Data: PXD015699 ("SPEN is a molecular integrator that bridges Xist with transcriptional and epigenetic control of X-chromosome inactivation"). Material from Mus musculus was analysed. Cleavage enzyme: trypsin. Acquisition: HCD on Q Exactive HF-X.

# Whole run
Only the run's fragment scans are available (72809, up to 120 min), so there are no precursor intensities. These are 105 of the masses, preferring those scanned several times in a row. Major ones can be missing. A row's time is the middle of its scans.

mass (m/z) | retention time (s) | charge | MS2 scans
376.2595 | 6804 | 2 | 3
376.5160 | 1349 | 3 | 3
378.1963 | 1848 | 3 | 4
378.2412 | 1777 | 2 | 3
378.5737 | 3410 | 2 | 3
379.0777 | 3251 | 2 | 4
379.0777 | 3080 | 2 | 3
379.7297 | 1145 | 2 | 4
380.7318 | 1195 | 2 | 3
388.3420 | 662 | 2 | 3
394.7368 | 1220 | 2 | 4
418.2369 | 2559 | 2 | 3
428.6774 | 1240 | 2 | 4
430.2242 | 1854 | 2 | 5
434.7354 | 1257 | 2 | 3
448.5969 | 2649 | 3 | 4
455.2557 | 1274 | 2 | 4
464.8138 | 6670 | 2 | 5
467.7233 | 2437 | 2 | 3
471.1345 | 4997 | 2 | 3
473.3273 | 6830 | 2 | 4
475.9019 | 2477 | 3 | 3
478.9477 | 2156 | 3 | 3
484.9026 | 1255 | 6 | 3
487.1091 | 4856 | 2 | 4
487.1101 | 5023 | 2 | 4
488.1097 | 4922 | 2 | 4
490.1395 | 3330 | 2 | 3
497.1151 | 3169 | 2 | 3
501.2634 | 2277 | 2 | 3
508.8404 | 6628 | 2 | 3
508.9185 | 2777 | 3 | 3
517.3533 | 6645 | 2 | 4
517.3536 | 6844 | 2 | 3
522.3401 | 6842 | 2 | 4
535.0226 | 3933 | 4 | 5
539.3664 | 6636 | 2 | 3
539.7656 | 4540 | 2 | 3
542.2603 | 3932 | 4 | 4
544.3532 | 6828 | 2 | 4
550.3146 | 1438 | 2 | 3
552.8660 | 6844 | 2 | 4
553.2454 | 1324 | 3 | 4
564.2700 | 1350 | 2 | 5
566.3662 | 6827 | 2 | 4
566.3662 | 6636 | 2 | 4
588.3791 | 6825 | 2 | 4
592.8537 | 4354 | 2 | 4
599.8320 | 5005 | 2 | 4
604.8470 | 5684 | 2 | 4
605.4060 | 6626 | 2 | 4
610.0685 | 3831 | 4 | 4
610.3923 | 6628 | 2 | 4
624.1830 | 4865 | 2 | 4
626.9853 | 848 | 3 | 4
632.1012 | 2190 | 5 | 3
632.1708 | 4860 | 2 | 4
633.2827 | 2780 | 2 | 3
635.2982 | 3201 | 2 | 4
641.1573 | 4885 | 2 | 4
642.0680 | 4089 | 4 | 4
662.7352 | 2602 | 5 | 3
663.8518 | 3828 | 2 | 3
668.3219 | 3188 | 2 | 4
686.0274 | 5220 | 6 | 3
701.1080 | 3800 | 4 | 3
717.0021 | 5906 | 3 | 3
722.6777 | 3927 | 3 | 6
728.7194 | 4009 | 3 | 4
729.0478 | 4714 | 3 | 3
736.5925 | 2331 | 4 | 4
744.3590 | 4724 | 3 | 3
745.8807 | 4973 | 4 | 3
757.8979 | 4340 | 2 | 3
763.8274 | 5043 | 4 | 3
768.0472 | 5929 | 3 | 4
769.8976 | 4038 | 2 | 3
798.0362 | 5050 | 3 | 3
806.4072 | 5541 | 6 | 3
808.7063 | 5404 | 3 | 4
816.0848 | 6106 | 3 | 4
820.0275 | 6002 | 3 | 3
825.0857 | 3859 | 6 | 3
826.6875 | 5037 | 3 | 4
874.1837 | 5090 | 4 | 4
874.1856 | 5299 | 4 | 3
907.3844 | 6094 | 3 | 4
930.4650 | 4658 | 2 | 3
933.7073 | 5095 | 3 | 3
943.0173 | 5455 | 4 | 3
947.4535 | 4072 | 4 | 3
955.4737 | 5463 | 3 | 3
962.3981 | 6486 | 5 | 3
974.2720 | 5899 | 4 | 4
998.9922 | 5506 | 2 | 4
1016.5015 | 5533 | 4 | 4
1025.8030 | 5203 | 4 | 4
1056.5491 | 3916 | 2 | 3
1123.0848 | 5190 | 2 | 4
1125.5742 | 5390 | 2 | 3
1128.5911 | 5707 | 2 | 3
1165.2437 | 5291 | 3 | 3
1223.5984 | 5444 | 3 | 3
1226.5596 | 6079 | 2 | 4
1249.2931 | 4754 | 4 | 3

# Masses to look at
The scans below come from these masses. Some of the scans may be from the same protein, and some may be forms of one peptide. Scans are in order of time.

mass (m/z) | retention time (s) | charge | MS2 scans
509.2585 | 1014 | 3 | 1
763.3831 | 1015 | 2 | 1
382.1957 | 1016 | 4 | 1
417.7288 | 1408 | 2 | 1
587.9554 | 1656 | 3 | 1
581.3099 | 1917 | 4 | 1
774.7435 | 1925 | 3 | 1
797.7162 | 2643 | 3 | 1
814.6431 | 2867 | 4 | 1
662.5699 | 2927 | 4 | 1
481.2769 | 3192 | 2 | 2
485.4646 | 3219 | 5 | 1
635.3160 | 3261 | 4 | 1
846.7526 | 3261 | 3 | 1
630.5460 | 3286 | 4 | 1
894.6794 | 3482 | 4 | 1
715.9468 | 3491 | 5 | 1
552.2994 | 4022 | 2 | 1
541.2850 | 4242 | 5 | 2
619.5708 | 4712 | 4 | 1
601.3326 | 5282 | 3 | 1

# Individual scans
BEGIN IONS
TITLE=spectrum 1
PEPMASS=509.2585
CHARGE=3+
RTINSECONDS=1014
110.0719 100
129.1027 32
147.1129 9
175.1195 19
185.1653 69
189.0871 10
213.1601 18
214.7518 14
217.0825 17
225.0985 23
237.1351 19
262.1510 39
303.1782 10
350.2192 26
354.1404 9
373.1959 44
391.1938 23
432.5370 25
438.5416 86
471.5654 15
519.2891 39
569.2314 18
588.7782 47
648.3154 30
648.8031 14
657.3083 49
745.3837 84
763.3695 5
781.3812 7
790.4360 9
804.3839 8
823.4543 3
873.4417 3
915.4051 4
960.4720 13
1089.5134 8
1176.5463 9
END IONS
Peptide: IVHSESQPEKESR
Conf.: high, 99%
Source protein: Protein Shroom2 (Shroom2, A2ALU4)
Fragment assignments:
imm. H 110.07
y11^3 438.54
y6 745.38
a2 185.17
y11^2 657.31
y10^2 588.78
y6^2 373.20
y2 262.15
y4 519.29
b3 350.22
internal-HS 225.10
y3 391.19
internal-VH 237.14
y1 175.12
b2 213.16
internal-SE 217.08
y12^3 471.57
y8 960.47
internal-SE-CO 189.09
y10 1176.55
internal-HSE 354.14
y9 1089.51
b7 781.38
b7-H2O 763.37
y7 873.44

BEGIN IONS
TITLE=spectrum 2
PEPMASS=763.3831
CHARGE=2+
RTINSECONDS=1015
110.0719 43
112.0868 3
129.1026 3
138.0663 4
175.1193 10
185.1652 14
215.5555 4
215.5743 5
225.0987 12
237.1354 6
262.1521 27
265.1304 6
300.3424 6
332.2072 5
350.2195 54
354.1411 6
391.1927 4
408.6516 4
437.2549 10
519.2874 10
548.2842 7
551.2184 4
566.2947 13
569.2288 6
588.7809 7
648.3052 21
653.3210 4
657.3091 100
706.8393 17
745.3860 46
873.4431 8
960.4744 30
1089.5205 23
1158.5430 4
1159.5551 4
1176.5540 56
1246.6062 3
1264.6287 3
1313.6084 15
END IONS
Same neutral mass as scan 1, in a different charge state and at about the same time. The peaks in common include scan 1's y4, y6, y7, y8, y9, y10, y10^2 and y11^2.
Peptide: IVHSESQPEKESR
Conf.: high, 99%
Source protein: Protein Shroom2 (Shroom2, A2ALU4)
Fragment assignments:
y11^2 657.31
y10 1176.55
b3 350.22
y6 745.39
imm. H 110.07
y8 960.47
y2 262.15
y9 1089.52
y11-H2O^2 648.31
y12^2 706.84
y11 1313.61
a2 185.17
b5 566.29
internal-HS 225.10
y4 519.29
b4 437.25
y1 175.12
y7 873.44
y10^2 588.78
b5-H2O 548.28
internal-VH 237.14
internal-HSE 354.14
b3-H2O 332.21
b6 653.32
y3 391.19
y10-H2O isotope 1159.56
y10-H2O 1158.54
b11 1264.63
imm. R-NH3 112.09
b11-H2O 1246.61

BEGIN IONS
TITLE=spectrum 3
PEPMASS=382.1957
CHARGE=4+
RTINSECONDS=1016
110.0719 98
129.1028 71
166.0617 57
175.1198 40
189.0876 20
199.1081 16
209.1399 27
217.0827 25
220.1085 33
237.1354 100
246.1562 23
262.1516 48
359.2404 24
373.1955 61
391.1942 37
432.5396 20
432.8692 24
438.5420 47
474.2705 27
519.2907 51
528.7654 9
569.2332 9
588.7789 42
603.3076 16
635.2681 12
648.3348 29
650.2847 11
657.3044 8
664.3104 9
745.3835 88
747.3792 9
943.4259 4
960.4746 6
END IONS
The same neutral mass as scan 1, at another charge and at about the same time. Shared peaks include scan 1's y3, y4, y6, y6^2, y8, y10^2, y11^2 and y11^3.
Peptide: IVHSESQPEKESR
Conf.: high, 99%
Source protein: Protein Shroom2 (Shroom2, A2ALU4)
Fragment assignments:
internal-VH 237.14
imm. H 110.07
y6 745.38
y6^2 373.20
y4 519.29
y2 262.15
y11^3 438.54
y10^2 588.78
y1 175.12
y3 391.19
y5 648.33
internal-VH-CO 209.14
internal-SE 217.08
internal-SE-CO 189.09
y11^2 657.30
y8 960.47

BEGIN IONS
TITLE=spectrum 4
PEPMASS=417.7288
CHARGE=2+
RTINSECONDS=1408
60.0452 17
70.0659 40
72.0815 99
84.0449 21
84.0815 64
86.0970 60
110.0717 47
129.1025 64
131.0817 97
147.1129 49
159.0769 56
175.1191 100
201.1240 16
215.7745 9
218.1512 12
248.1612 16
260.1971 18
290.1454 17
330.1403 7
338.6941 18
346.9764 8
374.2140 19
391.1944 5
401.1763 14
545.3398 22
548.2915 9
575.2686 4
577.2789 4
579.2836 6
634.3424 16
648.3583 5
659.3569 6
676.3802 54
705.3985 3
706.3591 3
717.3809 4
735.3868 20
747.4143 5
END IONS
Peptide: SAMERLK
Conf.: high, 98%
Source protein: Cyclin-dependent kinase 2-associated protein 1 (Cdk2ap1, O35207) (or a close relative)
Fragment assignments:
a2 131.08
imm. K-NH3 84.08
y1-H2O 129.10
imm. L/I 86.10
b2 159.08
y5 676.38
y1 147.11
y4 545.34
imm. E-H2O 84.04
y6^2 374.21
y5^2 338.69
y2 260.20
a1 60.05
y5-NH3 659.36
y6 747.41
b5 575.27

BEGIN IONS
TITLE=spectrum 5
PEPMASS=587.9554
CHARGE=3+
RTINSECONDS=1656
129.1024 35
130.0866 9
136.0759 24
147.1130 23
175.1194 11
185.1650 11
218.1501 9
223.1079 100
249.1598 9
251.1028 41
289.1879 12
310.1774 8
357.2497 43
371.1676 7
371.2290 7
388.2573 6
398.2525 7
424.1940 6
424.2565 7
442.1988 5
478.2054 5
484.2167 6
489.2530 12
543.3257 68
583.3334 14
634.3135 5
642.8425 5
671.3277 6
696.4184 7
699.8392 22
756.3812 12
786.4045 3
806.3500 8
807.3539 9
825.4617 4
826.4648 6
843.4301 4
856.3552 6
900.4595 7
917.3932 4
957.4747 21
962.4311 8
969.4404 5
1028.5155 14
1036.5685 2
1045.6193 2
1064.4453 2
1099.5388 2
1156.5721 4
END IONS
Peptide: SYLGGGAGAAGGGGADPGNKK
Conf.: high, 99%
Source protein: Transcriptional repressor protein YY1 (Yy1, Q00899)
Fragment assignments:
a2 223.11
y5 543.33
b2 251.10
y1-H2O 129.10
imm. Y 136.08
y1 147.11
y18^2 699.84
y11 957.47
y12 1028.52
y19^2 756.38
y1-NH3 130.09
y10 900.46
y17^2 671.33
y9 843.43
y14 1156.57
y8 786.40
y13 1099.54

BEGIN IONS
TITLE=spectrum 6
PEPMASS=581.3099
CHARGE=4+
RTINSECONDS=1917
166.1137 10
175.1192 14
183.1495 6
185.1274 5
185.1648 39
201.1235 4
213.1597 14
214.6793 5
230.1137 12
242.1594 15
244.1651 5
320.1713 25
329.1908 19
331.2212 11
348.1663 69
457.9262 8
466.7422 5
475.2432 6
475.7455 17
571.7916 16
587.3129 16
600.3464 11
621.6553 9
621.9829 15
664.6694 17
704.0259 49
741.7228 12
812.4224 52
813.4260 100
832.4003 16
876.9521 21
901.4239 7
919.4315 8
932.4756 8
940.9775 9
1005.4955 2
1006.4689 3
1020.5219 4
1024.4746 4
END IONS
Peptide: VLTQQHEDAKELKENLDRR
Conf.: fairly high, 90%
Source protein: Protein Shroom2 (Shroom2, A2ALU4)
Fragment assignments:
y17^3 704.03
a2 185.16
y14^2 876.95
b17^3 664.67
y1 175.12
b2 213.16
y18^3 741.72
y2 331.22
y2^2 166.11
y15^2 940.98
y11^3 457.93
y15-NH3^2 932.48

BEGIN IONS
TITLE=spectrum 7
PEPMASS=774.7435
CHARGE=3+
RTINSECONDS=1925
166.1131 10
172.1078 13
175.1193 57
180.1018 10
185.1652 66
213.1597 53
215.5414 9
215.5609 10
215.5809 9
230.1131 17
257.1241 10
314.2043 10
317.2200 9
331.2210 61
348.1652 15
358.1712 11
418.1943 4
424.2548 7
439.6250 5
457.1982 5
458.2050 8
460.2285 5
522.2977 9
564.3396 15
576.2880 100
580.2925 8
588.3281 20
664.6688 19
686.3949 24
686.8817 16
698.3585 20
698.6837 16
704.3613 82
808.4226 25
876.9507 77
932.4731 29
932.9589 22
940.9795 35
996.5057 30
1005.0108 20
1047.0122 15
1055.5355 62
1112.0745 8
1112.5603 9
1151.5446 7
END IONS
Same neutral mass as scan 6, at another charge and at about the same time. Shared peaks include scan 6's b2, y1, y2, y2^2, y14^2 and y15^2.
Peptide: VLTQQHEDAKELKENLDRR
Conf.: high, 99%
Source protein: Protein Shroom2 (Shroom2, A2ALU4)
Fragment assignments:
y14^2 876.95
a2 185.17
y17^2 1055.54
y2 331.22
y1 175.12
b2 213.16
y15^2 940.98
b17^2 996.51
y15-NH3^2 932.47
y13^2 808.42
y11^2 686.39
y16^2 1005.01
internal-TQ 230.11
y17-NH3^2 1047.01
internal-TQQ 358.17
internal-QQ 257.12
b3 314.20
y2^2 166.11
y8^2 522.30
y18^2 1112.07
b4-H2O 424.25

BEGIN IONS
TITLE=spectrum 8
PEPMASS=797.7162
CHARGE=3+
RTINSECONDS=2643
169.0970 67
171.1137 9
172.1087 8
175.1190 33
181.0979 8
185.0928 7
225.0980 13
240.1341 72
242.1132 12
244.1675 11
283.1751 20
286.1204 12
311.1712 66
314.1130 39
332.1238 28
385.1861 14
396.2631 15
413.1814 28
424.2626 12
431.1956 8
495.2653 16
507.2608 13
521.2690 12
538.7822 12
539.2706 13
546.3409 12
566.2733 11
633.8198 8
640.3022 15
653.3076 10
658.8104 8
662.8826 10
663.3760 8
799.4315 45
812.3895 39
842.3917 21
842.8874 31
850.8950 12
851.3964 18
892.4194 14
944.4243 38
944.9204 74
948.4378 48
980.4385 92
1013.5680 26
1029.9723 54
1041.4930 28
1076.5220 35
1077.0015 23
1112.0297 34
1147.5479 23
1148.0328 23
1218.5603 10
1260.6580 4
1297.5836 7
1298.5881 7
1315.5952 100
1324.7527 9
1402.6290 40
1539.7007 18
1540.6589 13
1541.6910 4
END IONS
Peptide: PAAALNAGSVHSPSTSMATSSQYR
Conf.: high, 99%
Source protein: Cyclin-dependent kinase 2-associated protein 1 (Cdk2ap1, O35207)
Fragment assignments:
y12 1315.60
b3 240.13
b2 169.10
b4 311.17
y13 1402.63
y7 812.39
y21^2 1076.52
y22^2 1112.03
y1 175.12
y23^2 1147.55
a4 283.18
y14 1539.70
b11^2 495.27
a5 396.26
y5 640.30
internal-HS 225.10
b5 424.26
b6-NH3 521.27
b12^2 538.78
y11 1218.56
internal-SP 185.09
y12-NH3 1298.59
y12-H2O 1297.58
b14 1260.66

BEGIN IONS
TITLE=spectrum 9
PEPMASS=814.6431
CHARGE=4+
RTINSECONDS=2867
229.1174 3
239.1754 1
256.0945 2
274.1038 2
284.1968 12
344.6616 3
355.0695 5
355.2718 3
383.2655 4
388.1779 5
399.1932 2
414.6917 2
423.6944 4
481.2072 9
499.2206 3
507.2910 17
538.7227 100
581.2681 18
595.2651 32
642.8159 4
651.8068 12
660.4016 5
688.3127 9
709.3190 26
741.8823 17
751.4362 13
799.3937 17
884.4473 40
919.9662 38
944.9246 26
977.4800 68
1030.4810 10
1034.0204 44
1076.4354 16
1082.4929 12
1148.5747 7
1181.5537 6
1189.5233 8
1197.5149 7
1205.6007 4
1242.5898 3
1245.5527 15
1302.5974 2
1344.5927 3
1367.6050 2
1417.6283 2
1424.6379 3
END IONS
Peptide: SSGRYHSADDILDAGLDQQQRPQYIHER
Conf.: fairly high, 90%
Source protein: Protein Shroom2 (Shroom2, A2ALU4)
Fragment assignments:
b10^2 538.72
y16^2 977.48
y17^2 1034.02
y14^2 884.45
y15^2 919.97
b11^2 595.27
b13^2 709.32
y12^2 799.39
y11^2 741.88
b10 1076.44
b12^2 651.81
b6 688.31
b9^2 481.21
b11 1189.52
b7^2 388.18
y20^2 1205.60
b8^2 423.69
internal-DI 229.12
b6^2 344.66
b8-H2O^2 414.69
internal-SAD 274.10
b13 1417.63
b12 1302.60
internal-SAD-H2O 256.09

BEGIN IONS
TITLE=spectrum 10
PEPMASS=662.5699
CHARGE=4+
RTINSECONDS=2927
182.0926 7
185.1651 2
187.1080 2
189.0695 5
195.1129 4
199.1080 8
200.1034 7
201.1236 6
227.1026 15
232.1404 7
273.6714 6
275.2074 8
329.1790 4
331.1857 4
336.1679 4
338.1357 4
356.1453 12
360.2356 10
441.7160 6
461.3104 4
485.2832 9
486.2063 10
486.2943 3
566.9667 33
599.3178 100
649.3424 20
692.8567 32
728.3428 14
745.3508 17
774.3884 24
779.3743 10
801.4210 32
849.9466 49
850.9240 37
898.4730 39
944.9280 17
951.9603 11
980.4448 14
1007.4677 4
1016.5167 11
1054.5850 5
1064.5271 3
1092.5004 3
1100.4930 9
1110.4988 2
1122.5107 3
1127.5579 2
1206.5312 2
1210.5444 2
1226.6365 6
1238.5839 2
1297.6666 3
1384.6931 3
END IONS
Peptide: MKDLQEPEEYSAGDLDHDLSVKK
Conf.: fairly high, 90%
Source protein: Protein Shroom2 (Shroom2, A2ALU4)
Fragment assignments:
y13^2 692.86
y14^2 774.39
y12^2 649.34
b6 745.35
b6-NH3 728.34
internal-EPE 356.15
y17^2 951.96
b9 1100.49
y2 275.21
y11 1226.64
y9 1054.59
internal-EPE-H2O 338.14
y4 461.31
y18-H2O^2 1007.47
y13 1384.69
y12 1297.67

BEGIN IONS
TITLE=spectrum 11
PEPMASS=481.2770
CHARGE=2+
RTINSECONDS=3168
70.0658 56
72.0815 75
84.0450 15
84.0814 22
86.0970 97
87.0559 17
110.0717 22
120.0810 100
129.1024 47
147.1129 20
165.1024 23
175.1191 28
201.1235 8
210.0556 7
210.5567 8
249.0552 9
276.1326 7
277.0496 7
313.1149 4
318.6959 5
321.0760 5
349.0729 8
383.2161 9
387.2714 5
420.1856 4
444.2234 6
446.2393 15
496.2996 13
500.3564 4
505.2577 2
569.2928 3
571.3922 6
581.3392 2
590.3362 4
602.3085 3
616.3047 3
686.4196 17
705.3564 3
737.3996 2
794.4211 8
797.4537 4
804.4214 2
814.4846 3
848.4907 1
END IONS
Peptide: FQGLLLDR
Conf.: low, 45%
Source protein: Apolipoprotein L domain containing 1 (Apold1, E9Q0X2), if the peptide is right
Fragment assignments:
imm. F 120.08
imm. L/I 86.10
y1 175.12
y6 686.42
b4 446.24
imm. Q-NH3 84.05
b2 276.13
y7-NH3 797.45
y7 814.48

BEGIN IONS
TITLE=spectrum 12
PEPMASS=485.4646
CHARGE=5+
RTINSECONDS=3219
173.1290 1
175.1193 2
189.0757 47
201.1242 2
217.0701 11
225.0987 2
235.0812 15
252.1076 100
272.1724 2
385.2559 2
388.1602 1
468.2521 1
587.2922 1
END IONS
Peptide: SHYFPGSLRQPVQGSAQVVIPR
Conf.: fairly high, 90%
Source protein: Protein Shroom2 (Shroom2, A2ALU4)
Fragment assignments:
y3 385.26
y1 175.12
y2 272.17
b2 225.10
b3 388.16
b10^2 587.29

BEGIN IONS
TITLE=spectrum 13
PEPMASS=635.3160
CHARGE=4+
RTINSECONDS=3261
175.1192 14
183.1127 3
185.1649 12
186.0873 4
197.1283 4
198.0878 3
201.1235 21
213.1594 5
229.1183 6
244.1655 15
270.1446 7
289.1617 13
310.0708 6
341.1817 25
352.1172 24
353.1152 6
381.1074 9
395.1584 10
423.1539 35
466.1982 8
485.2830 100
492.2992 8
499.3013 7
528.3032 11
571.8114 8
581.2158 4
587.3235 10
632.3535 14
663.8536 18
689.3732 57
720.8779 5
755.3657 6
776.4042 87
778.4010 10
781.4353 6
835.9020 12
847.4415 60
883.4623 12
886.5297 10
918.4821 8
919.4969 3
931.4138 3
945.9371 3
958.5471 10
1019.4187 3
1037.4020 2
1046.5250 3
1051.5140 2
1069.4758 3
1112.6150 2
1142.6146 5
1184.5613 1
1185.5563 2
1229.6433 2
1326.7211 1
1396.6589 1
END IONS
Peptide: VENALNNLDDNPSPGDRQSLLEK
Conf.: fairly high, 90%
Source protein: Protein Shroom2 (Shroom2, A2ALU4)
Fragment assignments:
a2 201.12
y12^2 663.85
y15^2 835.90
y14^2 778.40
y10^2 571.81
b7 755.37
b2 229.12
y13^2 720.88
y10 1142.61
y11 1229.64
y12 1326.72

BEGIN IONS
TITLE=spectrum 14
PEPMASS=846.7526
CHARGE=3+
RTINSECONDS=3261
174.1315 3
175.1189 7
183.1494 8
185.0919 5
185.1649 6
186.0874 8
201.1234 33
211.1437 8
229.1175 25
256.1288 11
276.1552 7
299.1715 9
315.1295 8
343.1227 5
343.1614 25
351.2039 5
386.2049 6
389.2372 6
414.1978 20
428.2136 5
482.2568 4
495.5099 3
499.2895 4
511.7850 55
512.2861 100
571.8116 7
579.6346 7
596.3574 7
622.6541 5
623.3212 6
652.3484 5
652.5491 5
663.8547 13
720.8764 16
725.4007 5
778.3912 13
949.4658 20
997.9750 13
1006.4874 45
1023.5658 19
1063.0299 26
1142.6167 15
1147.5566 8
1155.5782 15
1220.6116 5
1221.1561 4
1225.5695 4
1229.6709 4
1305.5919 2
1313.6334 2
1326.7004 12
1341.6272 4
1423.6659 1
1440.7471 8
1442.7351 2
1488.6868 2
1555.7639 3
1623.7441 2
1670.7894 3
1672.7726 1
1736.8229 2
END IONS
Same neutral mass as scan 13, at another charge and at about the same time. Recurring here: that scan's b2, y10, y10^2, y12, y12^2, y13^2 and y14^2.
Peptide: VENALNNLDDNPSPGDRQSLLEK
Conf.: high, 99%
Source protein: Protein Shroom2 (Shroom2, A2ALU4)
Fragment assignments:
y18^2 1006.49
a2 201.12
y19^2 1063.03
b2 229.12
b3 343.16
y17^2 949.47
b4 414.20
y13^2 720.88
y10 1142.62
y21^2 1155.58
y18-NH3^2 997.98
y12^2 663.85
y14^2 778.39
y12 1326.70
internal-NAL 299.17
internal-ENA 315.13
y13 1440.75
internal-NA 186.09
y2 276.16
y10^2 571.81
a4 386.20
y3 389.24
internal-PS 185.09
internal-ENAL 428.21
y14 1555.76
y15 1670.79

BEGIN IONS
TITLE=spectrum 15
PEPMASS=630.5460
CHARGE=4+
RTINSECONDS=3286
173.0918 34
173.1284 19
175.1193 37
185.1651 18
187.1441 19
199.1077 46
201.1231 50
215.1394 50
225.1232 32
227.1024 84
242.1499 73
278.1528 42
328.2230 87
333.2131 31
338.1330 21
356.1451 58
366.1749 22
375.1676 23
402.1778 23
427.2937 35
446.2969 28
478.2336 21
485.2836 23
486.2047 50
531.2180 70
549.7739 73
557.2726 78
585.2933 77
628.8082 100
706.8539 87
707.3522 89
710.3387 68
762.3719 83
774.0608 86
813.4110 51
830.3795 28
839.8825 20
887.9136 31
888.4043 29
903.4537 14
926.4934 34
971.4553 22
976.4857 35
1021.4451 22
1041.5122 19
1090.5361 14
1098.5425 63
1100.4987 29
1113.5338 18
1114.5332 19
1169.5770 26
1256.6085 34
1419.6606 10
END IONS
Relative to scan 10, the neutral mass is about 128.10 Da lighter. The peaks in common include that scan's b9. Moved by the same mass, divided by the ion's charge: scan 10's y4 to 333.21 (y3 here), y9 to 926.49 (y8 here), y11 to 1098.54 (y10 here), y12 to 1169.58 (y11 here), y12^2 to 585.29 (y11^2 here).
Peptide: MKDLQEPEEYSAGDLDHDLSVK
Conf.: high, 99%
Source protein: Protein Shroom2 (Shroom2, A2ALU4)
Fragment assignments:
y12^2 628.81
y11^2 585.29
y10^2 549.77
y13^2 710.34
y10 1098.54
internal-EPE 356.15
y7 813.41
y4-NH3^2 215.14
y8 926.49
y12 1256.61
y3 333.21
y16^2 887.91
b9 1100.50
y4 446.30
y15-H2O^2 830.38
y11 1169.58
b3 375.17
b8 971.46
internal-LDH 366.17
internal-EPE-H2O 338.13
y9 1041.51
y13 1419.66

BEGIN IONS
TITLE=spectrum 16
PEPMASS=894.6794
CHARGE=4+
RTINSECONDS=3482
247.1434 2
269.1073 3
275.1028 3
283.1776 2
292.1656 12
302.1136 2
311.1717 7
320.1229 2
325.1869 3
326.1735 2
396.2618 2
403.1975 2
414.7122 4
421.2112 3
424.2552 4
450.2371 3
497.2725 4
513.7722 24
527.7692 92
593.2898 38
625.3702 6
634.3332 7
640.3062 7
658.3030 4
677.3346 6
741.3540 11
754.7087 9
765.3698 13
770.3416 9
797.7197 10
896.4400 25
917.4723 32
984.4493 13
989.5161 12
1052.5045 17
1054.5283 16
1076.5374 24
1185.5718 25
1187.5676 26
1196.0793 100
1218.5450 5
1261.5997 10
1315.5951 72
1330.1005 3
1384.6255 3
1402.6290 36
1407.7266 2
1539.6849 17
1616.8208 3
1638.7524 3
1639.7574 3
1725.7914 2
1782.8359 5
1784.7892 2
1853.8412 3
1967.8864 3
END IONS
Relative to scan 8, the neutral mass is about 1184.56 Da heavier. Shared peaks include scan 8's y5, y11, y12, y13 and y14.
Peptide: (ac)-SYKPNLTAHMPAAALNAGSVHSPSTSMATSSQYR
Conf.: high, 99%
Source protein: Cyclin-dependent kinase 2-associated protein 1 (Cdk2ap1, O35207)
Fragment assignments:
y24^2 1196.08
b9^2 527.77
y12 1315.60
b10^2 593.29
y13 1402.63
b8 917.47
y24-NH3^2 1187.57
b10 1185.57
y31^3 1052.50
y14 1539.68
b9 1054.53
y19^2 984.45
y23^3 765.37
internal-YK 292.17
y6 741.35
y25^2 1261.60
y24^3 797.72
y14^2 770.34
internal-PAAA 311.17
y5 640.31
internal-PNLTAH 634.33
b12^2 677.33
y11 1218.55
y12^2 658.30
b7-H2O^2 414.71
internal-PNLTA 497.27
internal-PAAAL 424.26
internal-HM 269.11
b8-H2O^2 450.24
b3 421.21
b2-H2O 275.10
internal-PNL 325.19
y15 isotope 1639.76
y15 1638.75
y19 1967.89
y18 1853.84
y13-H2O 1384.63
b3-H2O 403.20
y16 1725.79

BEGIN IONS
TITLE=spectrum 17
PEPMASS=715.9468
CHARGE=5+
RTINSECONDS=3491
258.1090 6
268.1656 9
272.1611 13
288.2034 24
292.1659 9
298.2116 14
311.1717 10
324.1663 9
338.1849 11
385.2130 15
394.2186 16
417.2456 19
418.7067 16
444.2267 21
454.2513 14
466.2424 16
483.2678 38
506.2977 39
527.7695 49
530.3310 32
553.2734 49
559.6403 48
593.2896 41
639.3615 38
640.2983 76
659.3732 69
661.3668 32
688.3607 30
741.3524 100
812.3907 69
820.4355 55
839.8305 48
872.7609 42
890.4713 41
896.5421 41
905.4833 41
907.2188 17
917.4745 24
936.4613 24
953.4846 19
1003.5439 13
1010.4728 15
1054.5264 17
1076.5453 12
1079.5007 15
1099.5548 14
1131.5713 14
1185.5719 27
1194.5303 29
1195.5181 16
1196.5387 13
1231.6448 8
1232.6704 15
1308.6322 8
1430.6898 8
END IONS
Same neutral mass as scan 16, at another charge and at about the same time. Recurring here: that scan's b8, b9, b9^2, b10, b10^2 and y6.
Peptide: (ac)-SYKPNLTAHMPAAALNAGSVHSPSTSMATSSQYR
Conf.: fairly high, 90%
Source protein: Cyclin-dependent kinase 2-associated protein 1 (Cdk2ap1, O35207)
Fragment assignments:
y6 741.35
y7 812.39
b9^2 527.77
y4 553.27
b10^2 593.29
b10 1185.57
b8 917.47
b9 1054.53
y3 466.24
y2 338.18
internal-PAAA 311.17
internal-SVH 324.17
b26-NH3^2 1308.63

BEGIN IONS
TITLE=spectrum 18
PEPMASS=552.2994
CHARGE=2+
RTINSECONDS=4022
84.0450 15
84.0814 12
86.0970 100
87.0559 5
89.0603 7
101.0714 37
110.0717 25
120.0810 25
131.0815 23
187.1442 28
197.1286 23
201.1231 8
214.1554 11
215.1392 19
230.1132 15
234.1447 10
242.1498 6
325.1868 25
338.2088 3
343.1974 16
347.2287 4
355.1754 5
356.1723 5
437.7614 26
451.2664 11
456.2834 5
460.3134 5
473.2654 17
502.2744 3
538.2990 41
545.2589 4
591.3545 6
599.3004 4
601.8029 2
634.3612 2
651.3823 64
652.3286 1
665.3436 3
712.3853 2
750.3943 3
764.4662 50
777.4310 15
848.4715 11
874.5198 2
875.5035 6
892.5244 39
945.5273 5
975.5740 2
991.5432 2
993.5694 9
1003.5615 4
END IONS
Peptide: SAPAWMLLSK
Conf.: high, 99%
Source protein: Condensin-2 complex subunit D3 (Ncapd3, Q6ZQK0)
Fragment assignments:
imm. L/I 86.10
a2 131.08
y8^2 473.27
y6 777.43
imm. K-NH3 84.08
y7 848.47
y2 234.14
y5 591.35
y8 945.53
internal-PAW 355.18
y4 460.31
y3 347.23
internal-PAWML 599.30
internal-PAWMLL 712.39

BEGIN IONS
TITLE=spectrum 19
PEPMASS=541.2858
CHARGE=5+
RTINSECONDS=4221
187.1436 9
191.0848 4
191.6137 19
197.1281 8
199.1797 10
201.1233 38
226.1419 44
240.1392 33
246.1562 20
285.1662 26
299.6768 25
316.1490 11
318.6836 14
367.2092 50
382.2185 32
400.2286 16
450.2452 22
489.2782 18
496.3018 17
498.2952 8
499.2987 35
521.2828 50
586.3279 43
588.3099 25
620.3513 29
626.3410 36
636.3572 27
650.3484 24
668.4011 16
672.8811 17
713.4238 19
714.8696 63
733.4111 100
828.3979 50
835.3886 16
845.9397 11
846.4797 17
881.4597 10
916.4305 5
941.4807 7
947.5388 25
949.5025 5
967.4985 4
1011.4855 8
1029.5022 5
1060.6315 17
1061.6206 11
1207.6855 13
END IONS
Peptide: ARGPPFSDLASMQHFITLPHVQPR
Conf.: high, 99%
Source protein: Protein Shroom2 (Shroom2, A2ALU4)
Fragment assignments:
y6 733.41
y6^2 367.21
b8 828.40
b6 626.34
y4 499.30
b5^2 240.14
b4 382.22
y5 636.36
b3 285.17
y8 947.54
b4^2 191.61
y11^2 672.88
y7 846.48
y9 1060.63
y3 400.23
y5^2 318.68
y10 1207.69
y14^2 845.94
internal-SDL 316.15
y15^2 881.46
b9 941.48

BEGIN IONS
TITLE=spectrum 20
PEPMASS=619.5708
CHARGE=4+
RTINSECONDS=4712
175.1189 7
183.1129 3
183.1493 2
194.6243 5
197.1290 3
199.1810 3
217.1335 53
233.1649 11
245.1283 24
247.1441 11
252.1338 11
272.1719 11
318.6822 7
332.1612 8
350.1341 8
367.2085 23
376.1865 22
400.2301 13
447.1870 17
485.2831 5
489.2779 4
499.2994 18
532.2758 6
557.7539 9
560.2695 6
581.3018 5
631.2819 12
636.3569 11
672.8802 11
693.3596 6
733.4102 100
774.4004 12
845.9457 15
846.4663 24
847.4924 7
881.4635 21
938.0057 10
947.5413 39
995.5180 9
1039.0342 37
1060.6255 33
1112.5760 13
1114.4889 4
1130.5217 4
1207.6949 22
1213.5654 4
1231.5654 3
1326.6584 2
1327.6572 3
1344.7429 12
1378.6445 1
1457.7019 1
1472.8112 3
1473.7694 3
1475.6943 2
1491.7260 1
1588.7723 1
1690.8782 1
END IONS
Relative to scan 19, the neutral mass is about 227.14 Da lighter. The peaks in common include that scan's y6, y6^2, y8, y9, y10, y11^2, y14^2 and y15^2.
Peptide: GPPFSDLASMQHFITLPHVQPR
Conf.: high, 99%
Source protein: Protein Shroom2 (Shroom2, A2ALU4)
Fragment assignments:
y6 733.41
internal-PF-CO 217.13
y8 947.54
y18^2 1039.03
y9 1060.63
internal-PF 245.13
y6^2 367.21
y10 1207.69
y15^2 881.46
y4 499.30
internal-PFSD 447.19
y14^2 845.95
y19^2 1112.58
y3 400.23
y20^3 774.40
y11 1344.74
y2 272.17
y11^2 672.88
y5 636.36
b3 252.13
y16^2 938.01
y17^2 995.52
internal-PFS 332.16
internal-FSD 350.13
y1 175.12
y5^2 318.68
internal-PFSDL 560.27
b11-NH3 1114.49
y12 1472.81
y14 1690.88

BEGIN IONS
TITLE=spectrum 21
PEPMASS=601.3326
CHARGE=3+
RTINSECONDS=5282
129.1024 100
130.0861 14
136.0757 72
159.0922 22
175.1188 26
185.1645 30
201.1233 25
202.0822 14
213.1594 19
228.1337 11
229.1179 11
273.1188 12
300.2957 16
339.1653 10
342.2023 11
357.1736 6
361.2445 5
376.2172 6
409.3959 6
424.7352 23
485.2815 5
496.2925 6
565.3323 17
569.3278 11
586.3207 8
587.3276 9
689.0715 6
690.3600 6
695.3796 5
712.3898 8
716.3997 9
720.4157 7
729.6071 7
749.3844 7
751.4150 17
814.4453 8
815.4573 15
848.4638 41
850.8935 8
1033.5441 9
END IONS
Peptide: LVEVQLSGGAPWGFTLK
Conf.: high, 99%
Source protein: Protein Shroom2 (Shroom2, A2ALU4)
Fragment assignments:
y1-H2O 129.10
y7 848.46
a2 185.16
y7^2 424.74
imm. W 159.09
b2 213.16
y5 565.33
y6 751.42
y1-NH3 130.09
internal-SGG 202.08
internal-SGGA 273.12
b3 342.20
b5 569.33
internal-EVQ-H2O 339.17
y10 1033.54
internal-EVQ 357.17
y3 361.24

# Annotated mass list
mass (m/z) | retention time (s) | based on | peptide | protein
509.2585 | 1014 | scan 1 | IVHSESQPEKESR | Shroom2
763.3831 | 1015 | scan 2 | IVHSESQPEKESR | Shroom2
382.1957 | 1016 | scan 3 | IVHSESQPEKESR | Shroom2
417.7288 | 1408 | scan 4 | SAMERLK | Cdk2ap1 (or a close relative)
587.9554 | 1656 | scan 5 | SYLGGGAGAAGGGGADPGNKK | Yy1
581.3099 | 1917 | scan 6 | VLTQQHEDAKELKENLDRR | Shroom2
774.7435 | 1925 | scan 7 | VLTQQHEDAKELKENLDRR | Shroom2
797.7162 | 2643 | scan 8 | PAAALNAGSVHSPSTSMATSSQYR | Cdk2ap1
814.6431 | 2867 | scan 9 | SSGRYHSADDILDAGLDQQQRPQYIHER | Shroom2
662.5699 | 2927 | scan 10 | MKDLQEPEEYSAGDLDHDLSVKK | Shroom2
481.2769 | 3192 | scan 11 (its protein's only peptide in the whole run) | FQGLLLDR (only a guess) | Apold1, if the peptide is right (rests on one peptide)
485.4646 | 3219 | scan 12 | SHYFPGSLRQPVQGSAQVVIPR | Shroom2
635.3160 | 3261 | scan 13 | VENALNNLDDNPSPGDRQSLLEK | Shroom2
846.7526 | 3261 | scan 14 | VENALNNLDDNPSPGDRQSLLEK | Shroom2
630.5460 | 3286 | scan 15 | MKDLQEPEEYSAGDLDHDLSVK | Shroom2
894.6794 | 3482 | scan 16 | (ac)-SYKPNLTAHMPAAALNAGSVHSPSTSMATSSQYR | Cdk2ap1
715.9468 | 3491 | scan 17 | (ac)-SYKPNLTAHMPAAALNAGSVHSPSTSMATSSQYR | Cdk2ap1
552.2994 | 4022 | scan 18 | SAPAWMLLSK | Ncapd3
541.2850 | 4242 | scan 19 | ARGPPFSDLASMQHFITLPHVQPR | Shroom2
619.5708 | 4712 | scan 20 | GPPFSDLASMQHFITLPHVQPR | Shroom2
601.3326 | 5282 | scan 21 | LVEVQLSGGAPWGFTLK | Shroom2

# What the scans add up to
- Scans 1, 2, 3, 6, 7, 9, 10, 12, 13, 14, 15, 19, 20 and 21: 10 peptides of Protein Shroom2 (Shroom2, A2ALU4). These scans cover residues 26-42, 341-364, 493-514, 929-956, 1084-1096, 1280-1302, 1377-1399 and 1402-1420 of its 1481 residues.
- Scans 4, 8, 16 and 17: 3 peptides of Cyclin-dependent kinase 2-associated protein 1 (Cdk2ap1, O35207). These scans cover residues 2-35 and 85-91 of its 114 residues. 1 of the peptides could also come from a close relative.